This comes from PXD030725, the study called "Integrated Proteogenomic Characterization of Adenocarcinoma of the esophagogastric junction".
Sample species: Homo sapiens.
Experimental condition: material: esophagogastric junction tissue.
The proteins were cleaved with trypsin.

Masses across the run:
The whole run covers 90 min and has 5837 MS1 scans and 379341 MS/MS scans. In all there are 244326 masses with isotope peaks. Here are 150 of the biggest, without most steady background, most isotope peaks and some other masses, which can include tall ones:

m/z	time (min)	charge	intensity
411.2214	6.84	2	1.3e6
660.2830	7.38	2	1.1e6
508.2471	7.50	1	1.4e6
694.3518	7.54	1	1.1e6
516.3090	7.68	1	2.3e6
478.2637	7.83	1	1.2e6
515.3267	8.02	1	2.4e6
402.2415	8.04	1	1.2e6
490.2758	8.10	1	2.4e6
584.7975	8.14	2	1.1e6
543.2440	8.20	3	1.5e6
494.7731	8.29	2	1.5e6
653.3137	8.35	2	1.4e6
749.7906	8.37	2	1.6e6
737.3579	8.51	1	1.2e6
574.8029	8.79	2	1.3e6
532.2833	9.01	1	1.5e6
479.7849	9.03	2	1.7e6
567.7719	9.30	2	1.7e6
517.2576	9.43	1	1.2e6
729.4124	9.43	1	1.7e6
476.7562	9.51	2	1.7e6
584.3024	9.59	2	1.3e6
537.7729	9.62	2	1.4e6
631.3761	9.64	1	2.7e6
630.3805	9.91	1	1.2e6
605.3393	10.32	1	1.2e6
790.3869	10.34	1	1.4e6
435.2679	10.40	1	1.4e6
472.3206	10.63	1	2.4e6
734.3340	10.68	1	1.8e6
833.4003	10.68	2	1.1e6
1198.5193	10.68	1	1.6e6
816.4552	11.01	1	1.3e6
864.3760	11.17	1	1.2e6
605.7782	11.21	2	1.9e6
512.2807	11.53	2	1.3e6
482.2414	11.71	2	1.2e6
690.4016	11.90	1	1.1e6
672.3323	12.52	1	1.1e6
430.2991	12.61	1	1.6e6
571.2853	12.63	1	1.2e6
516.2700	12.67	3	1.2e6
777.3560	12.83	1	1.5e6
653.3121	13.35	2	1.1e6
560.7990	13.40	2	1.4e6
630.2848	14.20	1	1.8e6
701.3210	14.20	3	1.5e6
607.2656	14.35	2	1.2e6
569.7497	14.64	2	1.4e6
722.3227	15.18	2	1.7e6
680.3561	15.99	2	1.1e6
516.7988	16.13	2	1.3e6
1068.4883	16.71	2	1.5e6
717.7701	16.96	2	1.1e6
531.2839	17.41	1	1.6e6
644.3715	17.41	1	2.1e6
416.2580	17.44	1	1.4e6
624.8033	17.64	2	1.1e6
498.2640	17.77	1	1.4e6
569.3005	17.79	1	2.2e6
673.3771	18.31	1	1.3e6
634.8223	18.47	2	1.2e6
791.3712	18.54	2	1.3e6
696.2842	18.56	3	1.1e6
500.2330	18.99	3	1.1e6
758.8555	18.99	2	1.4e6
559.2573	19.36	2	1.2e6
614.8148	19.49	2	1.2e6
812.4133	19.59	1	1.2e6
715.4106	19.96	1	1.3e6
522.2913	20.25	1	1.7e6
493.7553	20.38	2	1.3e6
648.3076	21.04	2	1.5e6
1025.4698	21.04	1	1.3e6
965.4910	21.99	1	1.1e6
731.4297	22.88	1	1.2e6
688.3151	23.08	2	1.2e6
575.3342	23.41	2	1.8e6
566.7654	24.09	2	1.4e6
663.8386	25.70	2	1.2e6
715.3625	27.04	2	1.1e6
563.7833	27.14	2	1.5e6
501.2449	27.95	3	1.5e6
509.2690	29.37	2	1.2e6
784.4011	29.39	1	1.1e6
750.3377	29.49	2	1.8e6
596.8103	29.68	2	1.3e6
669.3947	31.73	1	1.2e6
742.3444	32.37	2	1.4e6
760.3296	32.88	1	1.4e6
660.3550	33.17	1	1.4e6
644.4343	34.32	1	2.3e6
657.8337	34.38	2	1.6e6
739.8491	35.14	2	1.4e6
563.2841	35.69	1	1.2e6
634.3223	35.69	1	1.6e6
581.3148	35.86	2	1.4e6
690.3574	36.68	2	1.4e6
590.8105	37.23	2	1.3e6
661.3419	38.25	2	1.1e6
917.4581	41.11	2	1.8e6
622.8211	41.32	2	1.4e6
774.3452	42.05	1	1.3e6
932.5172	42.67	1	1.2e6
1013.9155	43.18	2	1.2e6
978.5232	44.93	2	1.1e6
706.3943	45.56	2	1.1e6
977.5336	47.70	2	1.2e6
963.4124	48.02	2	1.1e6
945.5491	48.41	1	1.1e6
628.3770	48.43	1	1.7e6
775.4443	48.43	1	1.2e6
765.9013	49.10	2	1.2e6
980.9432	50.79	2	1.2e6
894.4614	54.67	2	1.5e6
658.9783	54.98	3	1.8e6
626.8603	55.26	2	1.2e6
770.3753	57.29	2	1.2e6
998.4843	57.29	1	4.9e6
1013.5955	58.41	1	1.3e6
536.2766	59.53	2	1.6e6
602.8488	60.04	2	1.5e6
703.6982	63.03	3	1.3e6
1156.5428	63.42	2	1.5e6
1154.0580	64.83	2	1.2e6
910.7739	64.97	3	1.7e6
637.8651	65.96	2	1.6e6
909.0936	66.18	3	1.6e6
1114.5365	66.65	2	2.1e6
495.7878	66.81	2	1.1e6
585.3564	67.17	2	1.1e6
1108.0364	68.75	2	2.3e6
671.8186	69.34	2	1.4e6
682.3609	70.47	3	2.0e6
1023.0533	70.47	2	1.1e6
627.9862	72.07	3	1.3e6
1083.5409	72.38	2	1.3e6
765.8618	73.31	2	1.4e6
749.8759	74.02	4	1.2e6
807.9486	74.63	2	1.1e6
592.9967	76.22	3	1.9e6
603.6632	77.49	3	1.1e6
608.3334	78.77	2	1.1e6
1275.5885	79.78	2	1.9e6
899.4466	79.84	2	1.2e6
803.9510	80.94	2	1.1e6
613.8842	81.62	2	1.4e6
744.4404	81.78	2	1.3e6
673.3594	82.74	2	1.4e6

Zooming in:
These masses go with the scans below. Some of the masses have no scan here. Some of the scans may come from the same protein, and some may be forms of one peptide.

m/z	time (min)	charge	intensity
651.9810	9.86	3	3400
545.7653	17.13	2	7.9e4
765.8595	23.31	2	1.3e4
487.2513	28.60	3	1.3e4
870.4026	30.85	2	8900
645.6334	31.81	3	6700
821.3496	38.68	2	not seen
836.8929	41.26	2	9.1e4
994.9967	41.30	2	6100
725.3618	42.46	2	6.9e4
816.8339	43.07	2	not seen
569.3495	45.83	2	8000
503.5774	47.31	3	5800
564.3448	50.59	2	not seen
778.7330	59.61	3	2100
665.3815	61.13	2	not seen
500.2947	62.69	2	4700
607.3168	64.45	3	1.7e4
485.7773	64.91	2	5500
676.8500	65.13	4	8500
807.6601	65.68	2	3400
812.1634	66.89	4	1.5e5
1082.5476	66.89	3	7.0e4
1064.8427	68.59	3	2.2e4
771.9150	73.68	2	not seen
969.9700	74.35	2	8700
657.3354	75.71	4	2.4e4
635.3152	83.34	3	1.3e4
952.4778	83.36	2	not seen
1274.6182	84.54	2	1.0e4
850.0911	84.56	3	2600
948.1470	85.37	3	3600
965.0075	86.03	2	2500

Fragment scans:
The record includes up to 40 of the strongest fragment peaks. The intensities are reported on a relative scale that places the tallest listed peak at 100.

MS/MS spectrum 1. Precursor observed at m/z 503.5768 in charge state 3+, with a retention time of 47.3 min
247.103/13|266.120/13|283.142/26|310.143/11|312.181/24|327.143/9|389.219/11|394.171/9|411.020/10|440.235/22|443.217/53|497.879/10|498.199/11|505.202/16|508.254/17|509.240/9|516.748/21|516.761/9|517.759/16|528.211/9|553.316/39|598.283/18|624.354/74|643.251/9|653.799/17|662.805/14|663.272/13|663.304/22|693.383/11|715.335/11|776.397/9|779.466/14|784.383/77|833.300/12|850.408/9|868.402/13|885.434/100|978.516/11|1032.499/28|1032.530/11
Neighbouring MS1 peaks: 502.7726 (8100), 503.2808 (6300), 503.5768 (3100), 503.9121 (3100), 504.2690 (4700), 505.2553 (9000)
What each peak is: 885.434 [y7], 784.383 [y6], 624.354 [y5], 443.217 [y7++], 553.316 [y4], 1032.499 [y8], 312.181 [y2], 440.235 [y3], 663.304 [y10++ 13C], 598.283 [y9++], 653.799 [y10-H2O++], 662.805 [y10++], 868.402 [y7-NH3], 516.761 [y8++]
Ranked matches:
#1 ALEYFTC[+57.0215]ALQHR [99%]

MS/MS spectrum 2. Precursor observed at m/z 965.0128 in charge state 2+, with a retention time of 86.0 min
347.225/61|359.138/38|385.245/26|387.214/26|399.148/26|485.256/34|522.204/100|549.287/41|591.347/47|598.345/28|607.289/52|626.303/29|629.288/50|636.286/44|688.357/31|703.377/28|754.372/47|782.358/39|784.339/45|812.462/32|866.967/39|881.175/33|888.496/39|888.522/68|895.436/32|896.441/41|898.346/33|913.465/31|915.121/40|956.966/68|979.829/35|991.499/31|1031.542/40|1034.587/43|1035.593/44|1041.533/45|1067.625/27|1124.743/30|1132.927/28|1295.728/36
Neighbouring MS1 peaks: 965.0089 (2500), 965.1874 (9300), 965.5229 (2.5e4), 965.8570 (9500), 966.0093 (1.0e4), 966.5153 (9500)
What each peak is: 522.204 [b4], 347.225 [y3], 1035.593 [y9 13C], 1034.587 [y9], 782.358 [b6], 359.138 [b3], 895.436 [b7]
Ranked matches:
#1 PTC[+57.0215]YLFLFNDVLVVTK [60%]

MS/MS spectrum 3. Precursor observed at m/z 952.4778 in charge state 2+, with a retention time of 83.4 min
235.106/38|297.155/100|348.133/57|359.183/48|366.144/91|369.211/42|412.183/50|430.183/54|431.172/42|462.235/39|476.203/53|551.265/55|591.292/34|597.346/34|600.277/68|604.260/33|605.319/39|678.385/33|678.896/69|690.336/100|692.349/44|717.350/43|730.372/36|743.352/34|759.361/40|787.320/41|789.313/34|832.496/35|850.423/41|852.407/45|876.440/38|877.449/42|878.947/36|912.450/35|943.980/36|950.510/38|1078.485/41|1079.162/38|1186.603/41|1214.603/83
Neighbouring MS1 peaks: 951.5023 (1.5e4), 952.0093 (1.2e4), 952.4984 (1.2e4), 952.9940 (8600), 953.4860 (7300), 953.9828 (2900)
What each peak is: 690.336 [b6], 297.155 [b3-H2O], 1214.603 [y10], 600.277 [y4], 430.183 [b4], 412.183 [b4-H2O], 877.449 [b8 13C], 1078.485 [b10], 759.361 [b7-H2O], 876.440 [b8], 943.980 [precursor-NH3++]
Ranked matches:
#1 GKEDFLSVSDIIDYFR [90%]

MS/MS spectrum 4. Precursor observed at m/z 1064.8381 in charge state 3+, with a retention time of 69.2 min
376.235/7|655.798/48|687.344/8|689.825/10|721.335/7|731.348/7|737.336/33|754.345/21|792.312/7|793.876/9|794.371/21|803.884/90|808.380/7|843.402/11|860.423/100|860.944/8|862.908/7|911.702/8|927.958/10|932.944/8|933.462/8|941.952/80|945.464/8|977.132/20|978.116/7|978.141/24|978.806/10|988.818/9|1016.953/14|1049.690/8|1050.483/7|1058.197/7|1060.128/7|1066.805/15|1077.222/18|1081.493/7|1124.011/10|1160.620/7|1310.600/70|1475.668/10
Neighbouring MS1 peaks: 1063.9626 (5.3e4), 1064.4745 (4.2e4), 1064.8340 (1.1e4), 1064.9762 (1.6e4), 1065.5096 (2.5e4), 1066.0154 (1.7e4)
What each peak is: 860.423 [b16++], 803.884 [b15++], 941.952 [b17++], 1310.600 [y10], 655.798 [y10++], 737.336 [y11++], 754.345 [b14++], 843.402 [y13++], 689.825 [b13++], 793.876 [y12++], 932.944 [b17-H2O++], 1081.493 [y8-H2O], 808.380 [y6], 721.335 [y5]
Ranked matches:
#1 EGPIIIHTDEADSEVLYPNYQSC[+57.0215]WSLR [90%]

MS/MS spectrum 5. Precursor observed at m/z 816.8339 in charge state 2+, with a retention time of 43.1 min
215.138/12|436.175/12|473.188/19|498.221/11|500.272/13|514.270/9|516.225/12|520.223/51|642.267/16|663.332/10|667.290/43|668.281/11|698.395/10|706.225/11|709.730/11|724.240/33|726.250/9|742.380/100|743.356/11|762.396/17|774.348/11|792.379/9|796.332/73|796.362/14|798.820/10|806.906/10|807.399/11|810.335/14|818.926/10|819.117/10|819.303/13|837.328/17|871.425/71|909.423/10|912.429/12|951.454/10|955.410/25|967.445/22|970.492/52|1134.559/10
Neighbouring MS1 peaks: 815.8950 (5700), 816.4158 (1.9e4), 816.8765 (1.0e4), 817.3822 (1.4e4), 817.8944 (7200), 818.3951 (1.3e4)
What each peak is: 796.332 [y6], 520.223 [y4], 667.290 [y5], 724.240 [b7], 837.328 [b8], 819.303 [b8-H2O], 215.138 [a2], 516.225 [b5], 498.221 [b5-H2O], 706.225 [b7-H2O], 909.423 [y7]
Ranked matches:
#1 ELGSEC[+47.9847]GIEFDEEK [40%]

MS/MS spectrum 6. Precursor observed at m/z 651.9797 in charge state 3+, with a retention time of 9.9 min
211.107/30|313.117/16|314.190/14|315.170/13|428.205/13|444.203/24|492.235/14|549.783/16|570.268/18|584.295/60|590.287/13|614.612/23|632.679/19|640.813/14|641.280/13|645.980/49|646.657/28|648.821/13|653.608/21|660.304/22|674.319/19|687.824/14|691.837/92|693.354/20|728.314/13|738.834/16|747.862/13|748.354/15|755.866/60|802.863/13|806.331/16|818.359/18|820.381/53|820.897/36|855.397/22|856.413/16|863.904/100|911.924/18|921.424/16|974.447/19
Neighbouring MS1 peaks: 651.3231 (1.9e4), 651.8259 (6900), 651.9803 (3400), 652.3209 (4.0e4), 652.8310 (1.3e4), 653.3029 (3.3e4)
What each peak is: 863.904 [y15++], 691.837 [y12++], 755.866 [y13++], 584.295 [y10++], 820.381 [y14++], 645.980 [precursor-H2O+++], 211.107 [b2-NH3], 444.203 [b4], 855.397 [y7], 674.319 [b12-NH3++], 911.924 [y16-H2O++], 492.235 [y8++], 641.280 [b6-H2O], 590.287 [y5], 802.863 [b14-NH3++], 315.170 [b3], 428.205 [y7++]
Ranked matches:
#1 LNSEQSQALQHQQETGR [99%]

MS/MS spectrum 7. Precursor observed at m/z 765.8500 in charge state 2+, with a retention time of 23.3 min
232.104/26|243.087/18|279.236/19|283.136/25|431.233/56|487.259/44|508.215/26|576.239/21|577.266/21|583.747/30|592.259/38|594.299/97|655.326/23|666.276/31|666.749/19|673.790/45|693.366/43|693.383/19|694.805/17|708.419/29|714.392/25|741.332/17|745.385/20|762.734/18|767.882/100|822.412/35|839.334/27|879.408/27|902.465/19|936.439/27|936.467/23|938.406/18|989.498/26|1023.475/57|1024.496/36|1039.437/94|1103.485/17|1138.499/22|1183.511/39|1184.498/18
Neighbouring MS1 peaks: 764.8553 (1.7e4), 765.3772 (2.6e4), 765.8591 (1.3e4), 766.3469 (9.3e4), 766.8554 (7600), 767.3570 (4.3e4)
What each peak is: 594.299 [y4], 1023.475 [y8], 431.233 [y3], 673.790 [y10++], 693.366 [y5], 1183.511 [y9], 592.259 [y9++], 822.412 [y6], 583.747 [y9-NH3++], 508.215 [b4], 936.467 [y7], 577.266 [y4-NH3]
Ranked matches:
#1 IAYC[+57.0215]SNEVYQQR [99%]

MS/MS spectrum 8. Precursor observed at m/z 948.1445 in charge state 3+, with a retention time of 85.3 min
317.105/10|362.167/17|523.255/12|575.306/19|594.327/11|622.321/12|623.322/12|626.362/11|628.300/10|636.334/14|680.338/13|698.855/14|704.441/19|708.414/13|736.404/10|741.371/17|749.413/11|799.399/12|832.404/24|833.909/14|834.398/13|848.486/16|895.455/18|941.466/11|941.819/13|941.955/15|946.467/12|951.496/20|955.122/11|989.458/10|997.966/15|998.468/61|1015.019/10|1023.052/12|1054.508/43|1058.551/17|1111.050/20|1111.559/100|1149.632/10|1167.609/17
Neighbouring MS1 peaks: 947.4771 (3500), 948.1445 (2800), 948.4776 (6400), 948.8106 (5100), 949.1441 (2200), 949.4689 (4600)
What each peak is: 1054.508 [y19++], 832.404 [y7], 1111.050 [y20++], 362.167 [b3], 1167.609 [y21++], 848.486 [b7], 997.966 [y18++], 833.909 [y15++], 523.255 [internal DFFI], 622.321 [b5], 594.327 [a5], 989.458 [y18-NH3++]
Ranked matches:
#1 VDFFILLDNVAAEQAHNLPSC[+57.0215]PMLK [90%]

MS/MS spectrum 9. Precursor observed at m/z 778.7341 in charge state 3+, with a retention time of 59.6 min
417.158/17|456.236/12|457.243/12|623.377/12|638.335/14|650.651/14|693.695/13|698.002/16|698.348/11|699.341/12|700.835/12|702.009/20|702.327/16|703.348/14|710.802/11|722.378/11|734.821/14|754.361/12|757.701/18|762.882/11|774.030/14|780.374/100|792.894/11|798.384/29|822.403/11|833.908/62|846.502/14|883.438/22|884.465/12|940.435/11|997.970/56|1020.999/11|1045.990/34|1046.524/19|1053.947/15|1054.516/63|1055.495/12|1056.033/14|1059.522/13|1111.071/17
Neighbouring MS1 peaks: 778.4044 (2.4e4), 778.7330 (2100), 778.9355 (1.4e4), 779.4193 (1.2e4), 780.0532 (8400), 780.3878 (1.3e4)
Against scan 8, this peptide measures about 508.23 Da lighter. The peaks in common include scan 8's y15++, y18++, y19++ and y20++.
What each peak is: 1054.516 [y19++], 833.908 [y15++], 997.970 [y18++], 1045.990 [y19-NH3++], 798.384 [y14++], 883.438 [y16++], 1111.071 [y20++], 703.348 [y19+++], 638.335 [b12++], 1059.522 [y9], 754.361 [y13-NH3++], 698.348 [y12++], 762.882 [y13++]
Ranked matches:
#1 ILLDNVAAEQAHNLPSC[+57.0215]PMLK [90%]

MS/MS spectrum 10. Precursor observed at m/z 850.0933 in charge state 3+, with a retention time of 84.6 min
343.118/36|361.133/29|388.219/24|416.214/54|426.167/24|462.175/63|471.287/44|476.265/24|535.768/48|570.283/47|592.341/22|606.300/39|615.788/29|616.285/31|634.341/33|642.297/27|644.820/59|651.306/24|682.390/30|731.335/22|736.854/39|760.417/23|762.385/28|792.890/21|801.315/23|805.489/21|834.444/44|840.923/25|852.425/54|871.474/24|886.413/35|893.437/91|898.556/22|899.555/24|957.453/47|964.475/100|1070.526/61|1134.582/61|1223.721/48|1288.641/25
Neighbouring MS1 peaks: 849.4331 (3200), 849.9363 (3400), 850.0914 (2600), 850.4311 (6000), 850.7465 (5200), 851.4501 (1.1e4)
What each peak is: 964.475 [y9], 893.437 [y8], 1134.582 [y11], 1070.526 [b10], 957.453 [b9], 886.413 [b8], 634.341 [y6]
Ranked matches:
#1 EPTTESLQALC[+57.0215]ALGLAMQDATLSK [90%]

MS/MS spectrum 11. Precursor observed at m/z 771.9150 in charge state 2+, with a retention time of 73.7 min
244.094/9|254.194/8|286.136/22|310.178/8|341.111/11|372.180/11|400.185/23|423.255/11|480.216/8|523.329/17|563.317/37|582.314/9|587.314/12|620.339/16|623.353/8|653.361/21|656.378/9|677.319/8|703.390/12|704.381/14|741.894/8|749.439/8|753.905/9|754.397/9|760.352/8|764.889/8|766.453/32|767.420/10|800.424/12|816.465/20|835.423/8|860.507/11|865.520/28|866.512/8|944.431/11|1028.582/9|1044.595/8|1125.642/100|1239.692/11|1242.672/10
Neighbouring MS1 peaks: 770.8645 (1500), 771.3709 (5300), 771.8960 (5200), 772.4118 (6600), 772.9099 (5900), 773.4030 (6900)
What each peak is: 1125.642 [y9], 563.317 [y9++], 766.453 [y6], 865.520 [y7], 400.185 [b4-H2O], 286.136 [b3-H2O], 653.361 [y5], 620.339 [y10++], 423.255 [y3], 1239.692 [y10], 1028.582 [y8], 310.178 [y2], 749.439 [y6-NH3], 760.352 [b7-NH3]
Ranked matches:
#1 TTTNPYVLMVLYK [99%]

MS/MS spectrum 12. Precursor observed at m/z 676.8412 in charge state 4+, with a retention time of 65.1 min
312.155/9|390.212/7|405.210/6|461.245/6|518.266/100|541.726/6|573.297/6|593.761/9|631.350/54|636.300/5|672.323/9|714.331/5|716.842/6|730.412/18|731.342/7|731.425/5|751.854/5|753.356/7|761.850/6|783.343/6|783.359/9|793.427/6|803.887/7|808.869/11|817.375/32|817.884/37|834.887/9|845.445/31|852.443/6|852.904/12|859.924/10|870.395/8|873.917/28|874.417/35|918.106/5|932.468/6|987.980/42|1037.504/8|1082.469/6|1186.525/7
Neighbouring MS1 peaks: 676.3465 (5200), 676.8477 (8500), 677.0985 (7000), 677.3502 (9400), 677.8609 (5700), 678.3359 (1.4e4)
What each peak is: 518.266 [y5], 631.350 [y6], 987.980 [b17++], 874.417 [b15++ 13C], 817.375 [b14++], 845.445 [y8], 873.917 [b15++], 730.412 [y7], 808.869 [b14-NH3++], 1037.504 [b18++], 390.212 [y3], 461.245 [y4], 716.842 [b12++], 751.854 [b13-NH3++]
Ranked matches:
#1 ATVTQMEHHHLFSNILDVLGASQR [90%]

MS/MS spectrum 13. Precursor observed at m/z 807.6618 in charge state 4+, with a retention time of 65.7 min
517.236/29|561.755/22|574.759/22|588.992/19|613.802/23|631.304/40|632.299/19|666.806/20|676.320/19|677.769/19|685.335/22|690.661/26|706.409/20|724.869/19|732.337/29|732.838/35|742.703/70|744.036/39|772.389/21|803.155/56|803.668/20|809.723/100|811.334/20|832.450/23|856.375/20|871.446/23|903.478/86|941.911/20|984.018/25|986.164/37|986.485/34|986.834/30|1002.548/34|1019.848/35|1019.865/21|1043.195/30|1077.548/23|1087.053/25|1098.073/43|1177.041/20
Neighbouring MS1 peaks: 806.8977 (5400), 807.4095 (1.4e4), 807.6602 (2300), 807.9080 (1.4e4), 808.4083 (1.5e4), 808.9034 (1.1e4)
What each peak is: 903.478 [y8], 742.703 [b20+++], 803.155 [precursor-H2O++++], 1098.073 [y20++], 631.304 [b11++], 732.838 [b13++ 13C], 1002.548 [y9], 517.236 [b9++], 732.337 [b13++], 984.018 [y18++], 871.446 [b24+++], 832.450 [y7], 574.759 [b10++], 588.992 [y16+++]
Ranked matches:
#1 T[-18.0106]AVIDHHNYDISDLGQHTLIVADTENLLK [15%]
#2 TAVID[-18.0106]HHNYDISDLGQHTLIVADTENLLK [15%]
#3 TAVIDHHNYD[-18.0106]ISDLGQHTLIVADTENLLK [5%]
The site of the modification is ambiguous.

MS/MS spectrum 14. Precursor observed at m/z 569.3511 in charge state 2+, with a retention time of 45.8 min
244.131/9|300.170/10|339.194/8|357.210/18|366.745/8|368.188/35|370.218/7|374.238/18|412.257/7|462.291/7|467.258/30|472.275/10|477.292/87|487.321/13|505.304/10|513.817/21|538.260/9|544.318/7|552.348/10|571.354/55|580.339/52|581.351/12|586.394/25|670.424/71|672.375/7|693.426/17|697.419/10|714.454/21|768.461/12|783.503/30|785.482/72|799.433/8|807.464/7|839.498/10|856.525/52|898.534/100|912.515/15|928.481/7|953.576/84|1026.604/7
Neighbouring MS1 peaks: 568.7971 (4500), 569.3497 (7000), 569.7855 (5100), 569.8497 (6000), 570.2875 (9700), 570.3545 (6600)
What each peak is: 477.292 [y9++], 953.576 [y9], 785.482 [y7], 856.525 [y8], 467.258 [internal PAAQV], 586.394 [y5], 714.454 [y6], 374.238 [y3], 357.210 [y3-NH3], 487.321 [y4], 768.461 [y7-NH3], 697.419 [y6-NH3], 839.498 [y8-NH3], 244.131 [y2-NH3], 412.257 [internal AQVI]
Ranked matches:
#1 AIPAAQVILNK [99%]

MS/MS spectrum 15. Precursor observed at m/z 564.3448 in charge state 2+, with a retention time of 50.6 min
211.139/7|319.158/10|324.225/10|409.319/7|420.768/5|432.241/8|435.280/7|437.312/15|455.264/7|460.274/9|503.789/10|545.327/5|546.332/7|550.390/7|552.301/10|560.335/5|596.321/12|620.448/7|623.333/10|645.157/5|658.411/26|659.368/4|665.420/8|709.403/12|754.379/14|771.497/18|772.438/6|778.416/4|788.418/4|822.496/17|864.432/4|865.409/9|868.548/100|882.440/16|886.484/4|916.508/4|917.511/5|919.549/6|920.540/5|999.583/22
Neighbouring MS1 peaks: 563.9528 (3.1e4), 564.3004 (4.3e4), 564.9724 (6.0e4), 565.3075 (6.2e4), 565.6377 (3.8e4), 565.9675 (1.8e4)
What each peak is: 868.548 [y8], 658.411 [y6], 999.583 [y9], 771.497 [y7], 437.312 [internal PLLL], 319.158 [y3], 324.225 [internal PLL], 432.241 [y4], 665.420 [internal PLLLID], 455.264 [internal MPLL], 545.327 [y5]
Ranked matches:
#1 KMPLLLIDGK [99%]

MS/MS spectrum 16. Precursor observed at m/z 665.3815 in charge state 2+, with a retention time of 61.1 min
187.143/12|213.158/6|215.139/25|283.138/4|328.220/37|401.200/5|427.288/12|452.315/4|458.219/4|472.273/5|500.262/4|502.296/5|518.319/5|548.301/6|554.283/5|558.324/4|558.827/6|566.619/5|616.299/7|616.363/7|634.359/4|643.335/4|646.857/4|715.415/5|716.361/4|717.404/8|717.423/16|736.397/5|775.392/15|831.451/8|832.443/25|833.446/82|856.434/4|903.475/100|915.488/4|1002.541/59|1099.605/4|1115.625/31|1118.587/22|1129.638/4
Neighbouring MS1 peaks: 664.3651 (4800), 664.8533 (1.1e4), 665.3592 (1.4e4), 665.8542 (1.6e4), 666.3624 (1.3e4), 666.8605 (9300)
What each peak is: 903.475 [y8], 1002.541 [y9], 328.220 [b3], 1115.625 [y10], 215.139 [b2], 832.443 [y7], 717.423 [y6], 187.143 [a2], 427.288 [b4], 616.363 [y5], 213.158 [internal IV], 558.827 [y10++ 13C], 558.324 [y10++], 458.219 [internal TENL]
Ranked matches:
#1 TLIVADTENLLK [99%]

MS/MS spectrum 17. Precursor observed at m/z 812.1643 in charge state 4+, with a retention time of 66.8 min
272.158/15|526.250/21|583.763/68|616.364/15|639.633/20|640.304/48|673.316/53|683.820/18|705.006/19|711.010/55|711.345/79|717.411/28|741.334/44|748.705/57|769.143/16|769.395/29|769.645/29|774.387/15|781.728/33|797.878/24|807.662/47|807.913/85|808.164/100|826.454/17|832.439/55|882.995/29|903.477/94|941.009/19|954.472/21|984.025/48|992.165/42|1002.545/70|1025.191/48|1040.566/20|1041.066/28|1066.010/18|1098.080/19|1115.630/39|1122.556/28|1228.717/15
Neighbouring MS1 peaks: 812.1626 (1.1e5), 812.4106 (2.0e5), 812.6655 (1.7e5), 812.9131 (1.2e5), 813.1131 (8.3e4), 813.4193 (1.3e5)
Against scan 16, this peptide measures about 1915.88 Da heavier. Recurring here: scan 16's y5, y6, y7, y8, y9 and y10.
What each peak is: 808.164 [precursor-NH3++++ 13C], 903.477 [y8], 807.913 [precursor-NH3++++], 711.345 [b19+++ 13C], 1002.545 [y9], 583.763 [b10++], 748.705 [b20+++], 711.010 [b19+++], 832.439 [y7], 673.316 [b18+++], 984.025 [y18++], 640.304 [b11++], 1025.191 [y27+++], 807.662 [precursor-H2O++++], 741.334 [b13++], 992.165 [y26+++], 1115.630 [y10], 781.728 [b21+++], 769.395 [y27++++ 13C], 882.995 [y16++], 769.645 [y27++++ 13C2], 1122.556 [b20++], 717.411 [y6], 1041.066 [y19++ 13C], 797.878 [b14++], 954.472 [y25+++], 526.250 [b9++], 639.633 [b17+++], 1040.566 [y19++], 1098.080 [y20++], 683.820 [b12++], 1066.010 [b19++], 826.454 [y15++], 769.143 [y27++++], 1228.717 [y11], 272.158 [b3], 616.364 [y5], 774.387 [b7]
Ranked matches:
#1 TAVIDHHNYDISDLGQHTLIVADTENLLK [99%]

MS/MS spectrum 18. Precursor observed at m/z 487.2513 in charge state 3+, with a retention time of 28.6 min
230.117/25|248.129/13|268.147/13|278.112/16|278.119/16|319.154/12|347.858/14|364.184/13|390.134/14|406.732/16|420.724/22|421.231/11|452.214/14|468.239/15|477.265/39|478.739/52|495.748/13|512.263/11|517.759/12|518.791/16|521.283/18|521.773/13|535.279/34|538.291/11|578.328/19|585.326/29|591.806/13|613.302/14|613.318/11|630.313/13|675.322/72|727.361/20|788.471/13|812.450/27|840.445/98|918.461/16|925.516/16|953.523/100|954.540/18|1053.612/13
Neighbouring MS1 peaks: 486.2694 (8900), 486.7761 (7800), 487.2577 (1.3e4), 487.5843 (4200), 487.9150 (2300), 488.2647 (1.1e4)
What each peak is: 840.445 [b7], 727.361 [b6], 538.291 [y9++]
Ranked matches:
#1 QQQTLQLQEESK [45%]
#2 AGGAGRSAEQSRGAGK [10%]
Different peptides fit this precursor.

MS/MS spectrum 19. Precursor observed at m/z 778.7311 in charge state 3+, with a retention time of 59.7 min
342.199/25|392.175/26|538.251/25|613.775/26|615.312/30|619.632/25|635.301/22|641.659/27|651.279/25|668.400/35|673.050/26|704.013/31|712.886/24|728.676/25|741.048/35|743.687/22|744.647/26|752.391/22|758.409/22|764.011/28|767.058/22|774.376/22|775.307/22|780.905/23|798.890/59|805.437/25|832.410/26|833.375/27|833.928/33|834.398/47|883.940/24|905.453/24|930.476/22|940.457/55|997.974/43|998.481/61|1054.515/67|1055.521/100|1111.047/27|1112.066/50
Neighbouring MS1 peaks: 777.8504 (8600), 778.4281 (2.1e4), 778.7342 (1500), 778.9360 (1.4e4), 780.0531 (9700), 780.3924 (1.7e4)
Same precursor as scan 9 and at about the same time. Shared peaks include scan 9's y18++, y19++ and y20++.
What each peak is: 1054.515 [y19++], 998.481 [y18++ 13C], 940.457 [y17++], 997.974 [y18++], 668.400 [b6], 1111.047 [y20++], 832.410 [y7]
Ranked matches:
#1 ILLDNVAAEQAHNLPSC[+57.0215]PMLK [90%]

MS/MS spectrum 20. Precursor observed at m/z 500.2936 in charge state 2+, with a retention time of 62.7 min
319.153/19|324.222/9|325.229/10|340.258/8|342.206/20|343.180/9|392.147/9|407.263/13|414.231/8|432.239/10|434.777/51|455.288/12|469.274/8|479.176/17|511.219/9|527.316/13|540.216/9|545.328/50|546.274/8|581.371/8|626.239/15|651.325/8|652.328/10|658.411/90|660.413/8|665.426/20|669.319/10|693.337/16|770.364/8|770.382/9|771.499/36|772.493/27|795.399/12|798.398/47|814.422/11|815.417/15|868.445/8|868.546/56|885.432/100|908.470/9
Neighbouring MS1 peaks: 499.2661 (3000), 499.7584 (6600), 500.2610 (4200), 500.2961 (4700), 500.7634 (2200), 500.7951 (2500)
Compared with scan 15, this peptide measures about 128.10 Da lighter. Recurring here: that scan's y4, y5, y6, y7 and y8.
What each peak is: 658.411 [y6], 868.546 [y8], 434.777 [y8++], 545.328 [y5], 771.499 [y7], 527.316 [y5-H2O], 455.288 [internal LLID], 432.239 [y4], 340.258 [internal LLL], 414.231 [y4-H2O]
Ranked matches:
#1 MPLLLIDGK [90%]

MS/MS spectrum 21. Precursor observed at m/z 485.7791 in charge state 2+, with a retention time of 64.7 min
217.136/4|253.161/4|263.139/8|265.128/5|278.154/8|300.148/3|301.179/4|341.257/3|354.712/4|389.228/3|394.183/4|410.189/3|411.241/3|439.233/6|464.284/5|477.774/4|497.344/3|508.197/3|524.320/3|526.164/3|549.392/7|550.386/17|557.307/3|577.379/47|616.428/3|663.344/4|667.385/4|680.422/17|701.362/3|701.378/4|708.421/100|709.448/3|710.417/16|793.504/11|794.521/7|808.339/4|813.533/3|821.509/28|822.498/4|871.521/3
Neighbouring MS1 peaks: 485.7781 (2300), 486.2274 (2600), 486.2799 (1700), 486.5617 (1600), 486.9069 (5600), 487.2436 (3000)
What each peak is: 708.421 [b6], 577.379 [b5], 821.509 [b7], 680.422 [a6], 793.504 [a7], 263.139 [y2], 439.233 [internal PPIM], 354.712 [b6++], 394.183 [y3], 701.378 [y6], 253.161 [b2-NH3]
Ranked matches:
#1 LRPPIMIM [90%]

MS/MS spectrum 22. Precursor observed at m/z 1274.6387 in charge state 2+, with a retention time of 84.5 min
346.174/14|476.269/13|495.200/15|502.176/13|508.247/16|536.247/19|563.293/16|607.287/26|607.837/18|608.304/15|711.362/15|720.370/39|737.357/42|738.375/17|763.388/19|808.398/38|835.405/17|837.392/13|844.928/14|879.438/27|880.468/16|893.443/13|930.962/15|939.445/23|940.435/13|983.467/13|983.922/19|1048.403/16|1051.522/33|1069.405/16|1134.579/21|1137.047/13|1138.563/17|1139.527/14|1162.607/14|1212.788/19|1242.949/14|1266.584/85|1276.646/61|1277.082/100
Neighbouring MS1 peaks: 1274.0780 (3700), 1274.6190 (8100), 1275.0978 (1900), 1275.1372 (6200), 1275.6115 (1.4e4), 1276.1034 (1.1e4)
What each peak is: 1051.522 [y20-H2O++], 939.445 [b9-H2O], 1134.579 [y11], 940.435 [b9-NH3], 893.443 [y8]
Ranked matches:
#1 EPTTESLQALC[+57.0215]ALGLAMQDATLSK [60%]
#2 EAEPQGKDRQGTRPQAQGPGEGVR [10%]
Different peptides fit this precursor.
Another precursor seems to contribute: LC[+57.0215]YVALDFEQEMATAASSSSLEK/2 at m/z 1275.59, with 476.269 [y4], 607.287 [b5], 835.405 [b7], 879.438 [y9]

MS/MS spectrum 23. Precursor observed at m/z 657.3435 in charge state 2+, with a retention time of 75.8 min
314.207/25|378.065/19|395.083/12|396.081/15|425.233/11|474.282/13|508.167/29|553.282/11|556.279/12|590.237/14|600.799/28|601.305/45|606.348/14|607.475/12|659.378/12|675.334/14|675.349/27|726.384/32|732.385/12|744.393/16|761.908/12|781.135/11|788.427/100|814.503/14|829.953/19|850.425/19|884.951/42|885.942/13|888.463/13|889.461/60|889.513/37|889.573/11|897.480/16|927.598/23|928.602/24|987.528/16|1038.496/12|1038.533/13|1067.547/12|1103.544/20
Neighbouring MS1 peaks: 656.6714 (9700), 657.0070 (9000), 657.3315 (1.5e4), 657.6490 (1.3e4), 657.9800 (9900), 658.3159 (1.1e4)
What each peak is: 889.461 [y7], 726.384 [y6], 600.799 [y10++], 1103.544 [y9], 744.393 [b7], 425.233 [b4]
Ranked matches:
#1 LPDVYGVFQ[+0.9840]FK [85%]

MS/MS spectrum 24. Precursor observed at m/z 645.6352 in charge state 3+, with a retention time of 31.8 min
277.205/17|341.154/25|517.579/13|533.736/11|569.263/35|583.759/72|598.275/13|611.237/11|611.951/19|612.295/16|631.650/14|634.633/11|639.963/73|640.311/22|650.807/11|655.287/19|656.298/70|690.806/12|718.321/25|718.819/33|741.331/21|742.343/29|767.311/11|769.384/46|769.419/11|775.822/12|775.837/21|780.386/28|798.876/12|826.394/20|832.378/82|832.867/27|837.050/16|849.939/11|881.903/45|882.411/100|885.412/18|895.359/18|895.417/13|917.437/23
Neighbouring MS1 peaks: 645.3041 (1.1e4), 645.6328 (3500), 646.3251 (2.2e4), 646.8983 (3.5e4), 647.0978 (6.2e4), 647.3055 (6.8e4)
Against scan 17, the neutral mass is about 1310.74 Da lighter. Shared peaks include scan 17's b10++, b11++ and b13++.
What each peak is: 832.378 [y14++], 639.963 [precursor-NH3+++], 583.759 [b10++], 656.298 [y6], 769.384 [y7], 881.903 [y15++], 569.263 [y5], 718.819 [y12++ 13C], 341.154 [y3], 718.321 [y12++], 917.437 [y16++], 640.311 [b11++], 775.837 [y13++], 741.331 [b13++], 826.394 [b15++], 611.951 [y16+++], 767.311 [y13-NH3++]
Ranked matches:
#1 TAVIDHHNYDISDLGQH [99%]

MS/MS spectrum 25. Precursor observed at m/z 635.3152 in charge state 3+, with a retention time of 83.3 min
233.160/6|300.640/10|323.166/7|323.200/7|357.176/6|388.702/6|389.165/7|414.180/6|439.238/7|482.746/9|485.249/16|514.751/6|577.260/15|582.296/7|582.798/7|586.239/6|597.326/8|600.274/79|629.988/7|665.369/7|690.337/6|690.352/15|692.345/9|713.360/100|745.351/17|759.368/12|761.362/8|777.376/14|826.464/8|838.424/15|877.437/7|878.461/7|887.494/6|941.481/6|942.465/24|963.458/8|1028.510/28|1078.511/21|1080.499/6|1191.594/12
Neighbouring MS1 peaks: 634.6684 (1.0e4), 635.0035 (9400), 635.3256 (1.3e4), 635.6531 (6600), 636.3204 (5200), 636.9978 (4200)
What each peak is: 713.360 [y5], 600.274 [y4], 1028.510 [y8], 1078.511 [b10], 485.249 [y3], 690.352 [b6], 577.260 [b5], 777.376 [b7], 759.368 [b7-H2O], 1191.594 [b11], 300.640 [y4++], 389.165 [internal SVSD], 514.751 [y8++], 941.481 [y7]
Ranked matches:
#1 GKEDFLSVSDIIDYFR [99%]

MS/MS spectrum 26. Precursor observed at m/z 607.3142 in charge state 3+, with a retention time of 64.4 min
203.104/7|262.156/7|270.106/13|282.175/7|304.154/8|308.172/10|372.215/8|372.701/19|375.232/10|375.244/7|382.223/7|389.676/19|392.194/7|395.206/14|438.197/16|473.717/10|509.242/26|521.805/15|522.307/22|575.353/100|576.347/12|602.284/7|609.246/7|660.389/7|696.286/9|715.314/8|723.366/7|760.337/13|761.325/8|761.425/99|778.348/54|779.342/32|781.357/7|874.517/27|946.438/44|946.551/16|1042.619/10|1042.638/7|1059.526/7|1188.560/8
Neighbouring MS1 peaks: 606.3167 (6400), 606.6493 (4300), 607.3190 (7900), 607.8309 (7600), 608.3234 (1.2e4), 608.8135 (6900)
What each peak is: 575.353 [y5], 761.425 [y6], 778.348 [b8], 946.438 [b10], 874.517 [y7], 509.242 [b5], 389.676 [b8++], 372.701 [y6-NH3++], 438.197 [b9++], 521.805 [y9++], 395.206 [b4], 760.337 [b8-H2O], 270.106 [internal PGD], 375.232 [y3], 1042.619 [y9], 473.717 [b10++], 308.172 [b3], 761.325 [b8-NH3], 372.215 [y6-H2O++], 262.156 [y2], 723.366 [b14++], 1059.526 [b11]
Ranked matches:
#1 AVHSNPGDPALWSLLSR [99%]

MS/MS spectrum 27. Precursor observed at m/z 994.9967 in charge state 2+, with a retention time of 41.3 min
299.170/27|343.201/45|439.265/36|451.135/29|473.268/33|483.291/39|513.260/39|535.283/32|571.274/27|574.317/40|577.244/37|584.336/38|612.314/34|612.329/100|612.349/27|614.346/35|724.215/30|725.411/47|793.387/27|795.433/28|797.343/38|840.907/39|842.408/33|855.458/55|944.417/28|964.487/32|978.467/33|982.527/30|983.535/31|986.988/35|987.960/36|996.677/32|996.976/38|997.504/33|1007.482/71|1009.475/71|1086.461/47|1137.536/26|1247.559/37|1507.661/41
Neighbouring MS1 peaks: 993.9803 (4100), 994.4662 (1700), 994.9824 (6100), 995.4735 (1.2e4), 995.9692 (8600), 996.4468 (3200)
What each peak is: 612.329 [b7], 1007.482 [y9], 725.411 [b8], 483.291 [b6], 584.336 [a7], 1247.559 [y11-NH3], 983.535 [b10 13C], 982.527 [b10], 299.170 [internal GVAA]
Ranked matches:
#1 IGVAAAELEQPDQAQSAYK [60%]

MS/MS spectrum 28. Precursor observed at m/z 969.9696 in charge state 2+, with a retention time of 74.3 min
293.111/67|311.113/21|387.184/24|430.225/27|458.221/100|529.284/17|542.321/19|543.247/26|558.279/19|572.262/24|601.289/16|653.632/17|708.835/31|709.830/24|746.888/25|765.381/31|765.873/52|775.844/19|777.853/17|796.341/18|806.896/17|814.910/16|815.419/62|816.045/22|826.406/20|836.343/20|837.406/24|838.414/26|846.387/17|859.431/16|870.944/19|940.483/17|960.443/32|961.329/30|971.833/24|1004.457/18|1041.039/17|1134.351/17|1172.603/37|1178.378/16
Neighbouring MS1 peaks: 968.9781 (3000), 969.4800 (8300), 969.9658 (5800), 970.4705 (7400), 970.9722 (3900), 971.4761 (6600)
What each peak is: 458.221 [b5], 293.111 [y2-H2O], 838.414 [y7], 837.406 [b9], 387.184 [b4]
Ranked matches:
#1 VGETAPPNAYTVTDLVEY [60%]

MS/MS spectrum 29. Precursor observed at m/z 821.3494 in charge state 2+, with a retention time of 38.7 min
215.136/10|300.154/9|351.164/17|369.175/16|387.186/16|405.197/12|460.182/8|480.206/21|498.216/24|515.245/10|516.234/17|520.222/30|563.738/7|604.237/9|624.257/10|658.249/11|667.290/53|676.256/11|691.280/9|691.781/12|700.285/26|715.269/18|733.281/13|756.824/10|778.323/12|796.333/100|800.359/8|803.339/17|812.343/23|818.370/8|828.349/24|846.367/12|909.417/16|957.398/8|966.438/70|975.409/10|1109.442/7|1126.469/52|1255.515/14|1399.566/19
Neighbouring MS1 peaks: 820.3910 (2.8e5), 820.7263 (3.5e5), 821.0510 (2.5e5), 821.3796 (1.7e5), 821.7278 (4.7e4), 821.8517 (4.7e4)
What each peak is: 796.333 [y6], 966.438 [y8], 667.290 [y5], 1126.469 [y9], 520.222 [y4], 700.285 [y12++], 828.349 [b8-H2O], 498.216 [b5-H2O], 812.343 [precursor-H2O++], 1399.566 [y12], 715.269 [b7-H2O], 516.234 [b5], 909.417 [y7], 387.186 [b4], 369.175 [b4-H2O], 1255.515 [y10], 733.281 [b7], 778.323 [y6-H2O], 405.197 [y3], 846.367 [b8], 691.781 [y12-H2O++ 13C], 658.249 [b6-H2O], 676.256 [b6], 215.136 [a2], 975.409 [b9], 756.824 [y13++], 691.280 [y12-H2O++], 300.154 [b3], 818.370 [a8], 957.398 [b9-H2O], 460.182 [internal EC[+57.0215]GI], 1109.442 [y9-NH3], 563.738 [y9++]
Ranked matches:
#1 ELGSEC[+57.0215]GIEFDEEK [99%]

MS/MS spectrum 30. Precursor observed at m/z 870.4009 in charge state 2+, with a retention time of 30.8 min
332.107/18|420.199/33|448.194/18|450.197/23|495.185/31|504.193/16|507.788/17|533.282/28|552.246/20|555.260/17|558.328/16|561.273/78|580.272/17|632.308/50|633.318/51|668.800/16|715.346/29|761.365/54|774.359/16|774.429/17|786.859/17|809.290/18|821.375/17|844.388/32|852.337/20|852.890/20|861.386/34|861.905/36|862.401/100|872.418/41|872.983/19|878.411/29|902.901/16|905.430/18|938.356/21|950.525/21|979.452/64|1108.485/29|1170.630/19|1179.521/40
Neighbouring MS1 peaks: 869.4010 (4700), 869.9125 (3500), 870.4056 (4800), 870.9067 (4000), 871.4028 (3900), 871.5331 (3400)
What each peak is: 862.401 [b8], 561.273 [b5], 979.452 [y9], 761.365 [b7], 632.308 [b6], 1179.521 [y11], 861.905 [precursor-NH3++], 861.386 [precursor-H2O++], 420.199 [a4], 844.388 [b8-H2O], 1108.485 [y10], 715.346 [y13++], 878.411 [y8], 533.282 [a5], 552.246 [b11-NH3++], 448.194 [b4], 821.375 [y7]
Ranked matches:
#1 [-17.0265]-QAQHLAETGSNMNDLK [90%]

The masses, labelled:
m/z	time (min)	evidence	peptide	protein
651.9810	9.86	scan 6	LNSEQSQALQHQQETGR	EVPL
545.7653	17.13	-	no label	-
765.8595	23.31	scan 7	IAYC[+57.0215]SNEVYQQR	ARHGEF16
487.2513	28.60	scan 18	QQQTLQLQEESK (only a guess)	EVPL, if the peptide is right
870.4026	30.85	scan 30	[-17.0265]-QAQHLAETGSNMNDLK	SKIC3
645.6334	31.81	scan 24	TAVIDHHNYDISDLGQH	DDOST
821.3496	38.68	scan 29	ELGSEC[+57.0215]GIEFDEEK	DDOST
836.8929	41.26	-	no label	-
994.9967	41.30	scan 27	IGVAAAELEQPDQAQSAYK (uncertain)	SKIC3, if the peptide is right
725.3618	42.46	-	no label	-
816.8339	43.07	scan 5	ELGSEC[+47.9847]GIEFDEEK (only a guess)	DDOST, if the peptide is right
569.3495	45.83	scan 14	AIPAAQVILNK	SKIC3
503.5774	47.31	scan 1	ALEYFTC[+57.0215]ALQHR	SKIC3
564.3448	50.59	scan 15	KMPLLLIDGK	LCP2
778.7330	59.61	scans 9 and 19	ILLDNVAAEQAHNLPSC[+57.0215]PMLK	ACP6
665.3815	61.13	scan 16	TLIVADTENLLK	DDOST
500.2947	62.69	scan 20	MPLLLIDGK	LCP2
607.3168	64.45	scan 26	AVHSNPGDPALWSLLSR	SKIC3
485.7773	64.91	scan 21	LRPPIMIM	CYP51A1
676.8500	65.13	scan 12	ATVTQMEHHHLFSNILDVLGASQR	ARHGEF16
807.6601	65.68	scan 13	T[-18.0106]AVIDHHNYDISDLGQHTLIVADTENLLK (only a guess)	DDOST, if the peptide is right
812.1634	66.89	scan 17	TAVIDHHNYDISDLGQHTLIVADTENLLK	DDOST
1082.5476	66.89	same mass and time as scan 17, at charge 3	TAVIDHHNYDISDLGQHTLIVADTENLLK	DDOST
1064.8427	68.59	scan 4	EGPIIIHTDEADSEVLYPNYQSC[+57.0215]WSLR	ACP6
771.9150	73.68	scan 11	TTTNPYVLMVLYK	LCP2
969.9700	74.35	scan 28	VGETAPPNAYTVTDLVEY (uncertain)	DDOST, if the peptide is right
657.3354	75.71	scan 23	LPDVYGVFQ[+0.9840]FK	DDOST
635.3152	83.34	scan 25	GKEDFLSVSDIIDYFR	LCP2
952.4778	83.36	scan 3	GKEDFLSVSDIIDYFR	LCP2
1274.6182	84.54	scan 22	EPTTESLQALC[+57.0215]ALGLAMQDATLSK (uncertain)	SKIC3, if the peptide is right
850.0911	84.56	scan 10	EPTTESLQALC[+57.0215]ALGLAMQDATLSK	SKIC3
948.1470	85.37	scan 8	VDFFILLDNVAAEQAHNLPSC[+57.0215]PMLK	ACP6
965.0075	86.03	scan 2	PTC[+57.0215]YLFLFNDVLVVTK (uncertain)	ARHGEF16, if the peptide is right

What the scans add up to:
- Scans 1, 10, 14, 26 and 30: 5 peptides of Superkiller complex protein 3 (SKIC3, Q6PGP7). These scans cover residues 699-710, 789-804, 961-971, 1119-1142 and 1185-1201 of its 1564 residues. Scans 22 and 27 may belong here too.
- Scans 3, 11, 15, 20 and 25: 4 peptides of Lymphocyte cytosolic protein 2 (LCP2, Q13094). These scans cover residues 454-466 and 491-516 of its 533 residues.
- Scans 4, 8, 9 and 19: 3 peptides of Lysophosphatidic acid phosphatase type 6 (ACP6, Q9NPH0). These scans cover residues 186-212 and 247-271 of its 428 residues.
- Scans 7 and 12: 2 peptides of Rho guanine nucleotide exchange factor 16 (ARHGEF16, Q5VV41). These scans cover residues 318-341 and 375-386 of its 709 residues. Scan 2 may belong here too.
- Scans 16, 17, 23, 24 and 29: 5 peptides of Dolichyl-diphosphooligosaccharide--protein glycosyltransferase 48 kDa subunit (DDOST, P39656). These scans cover residues 140-182 and 381-391 of its 456 residues. Scans 5, 13 and 28 may belong here too.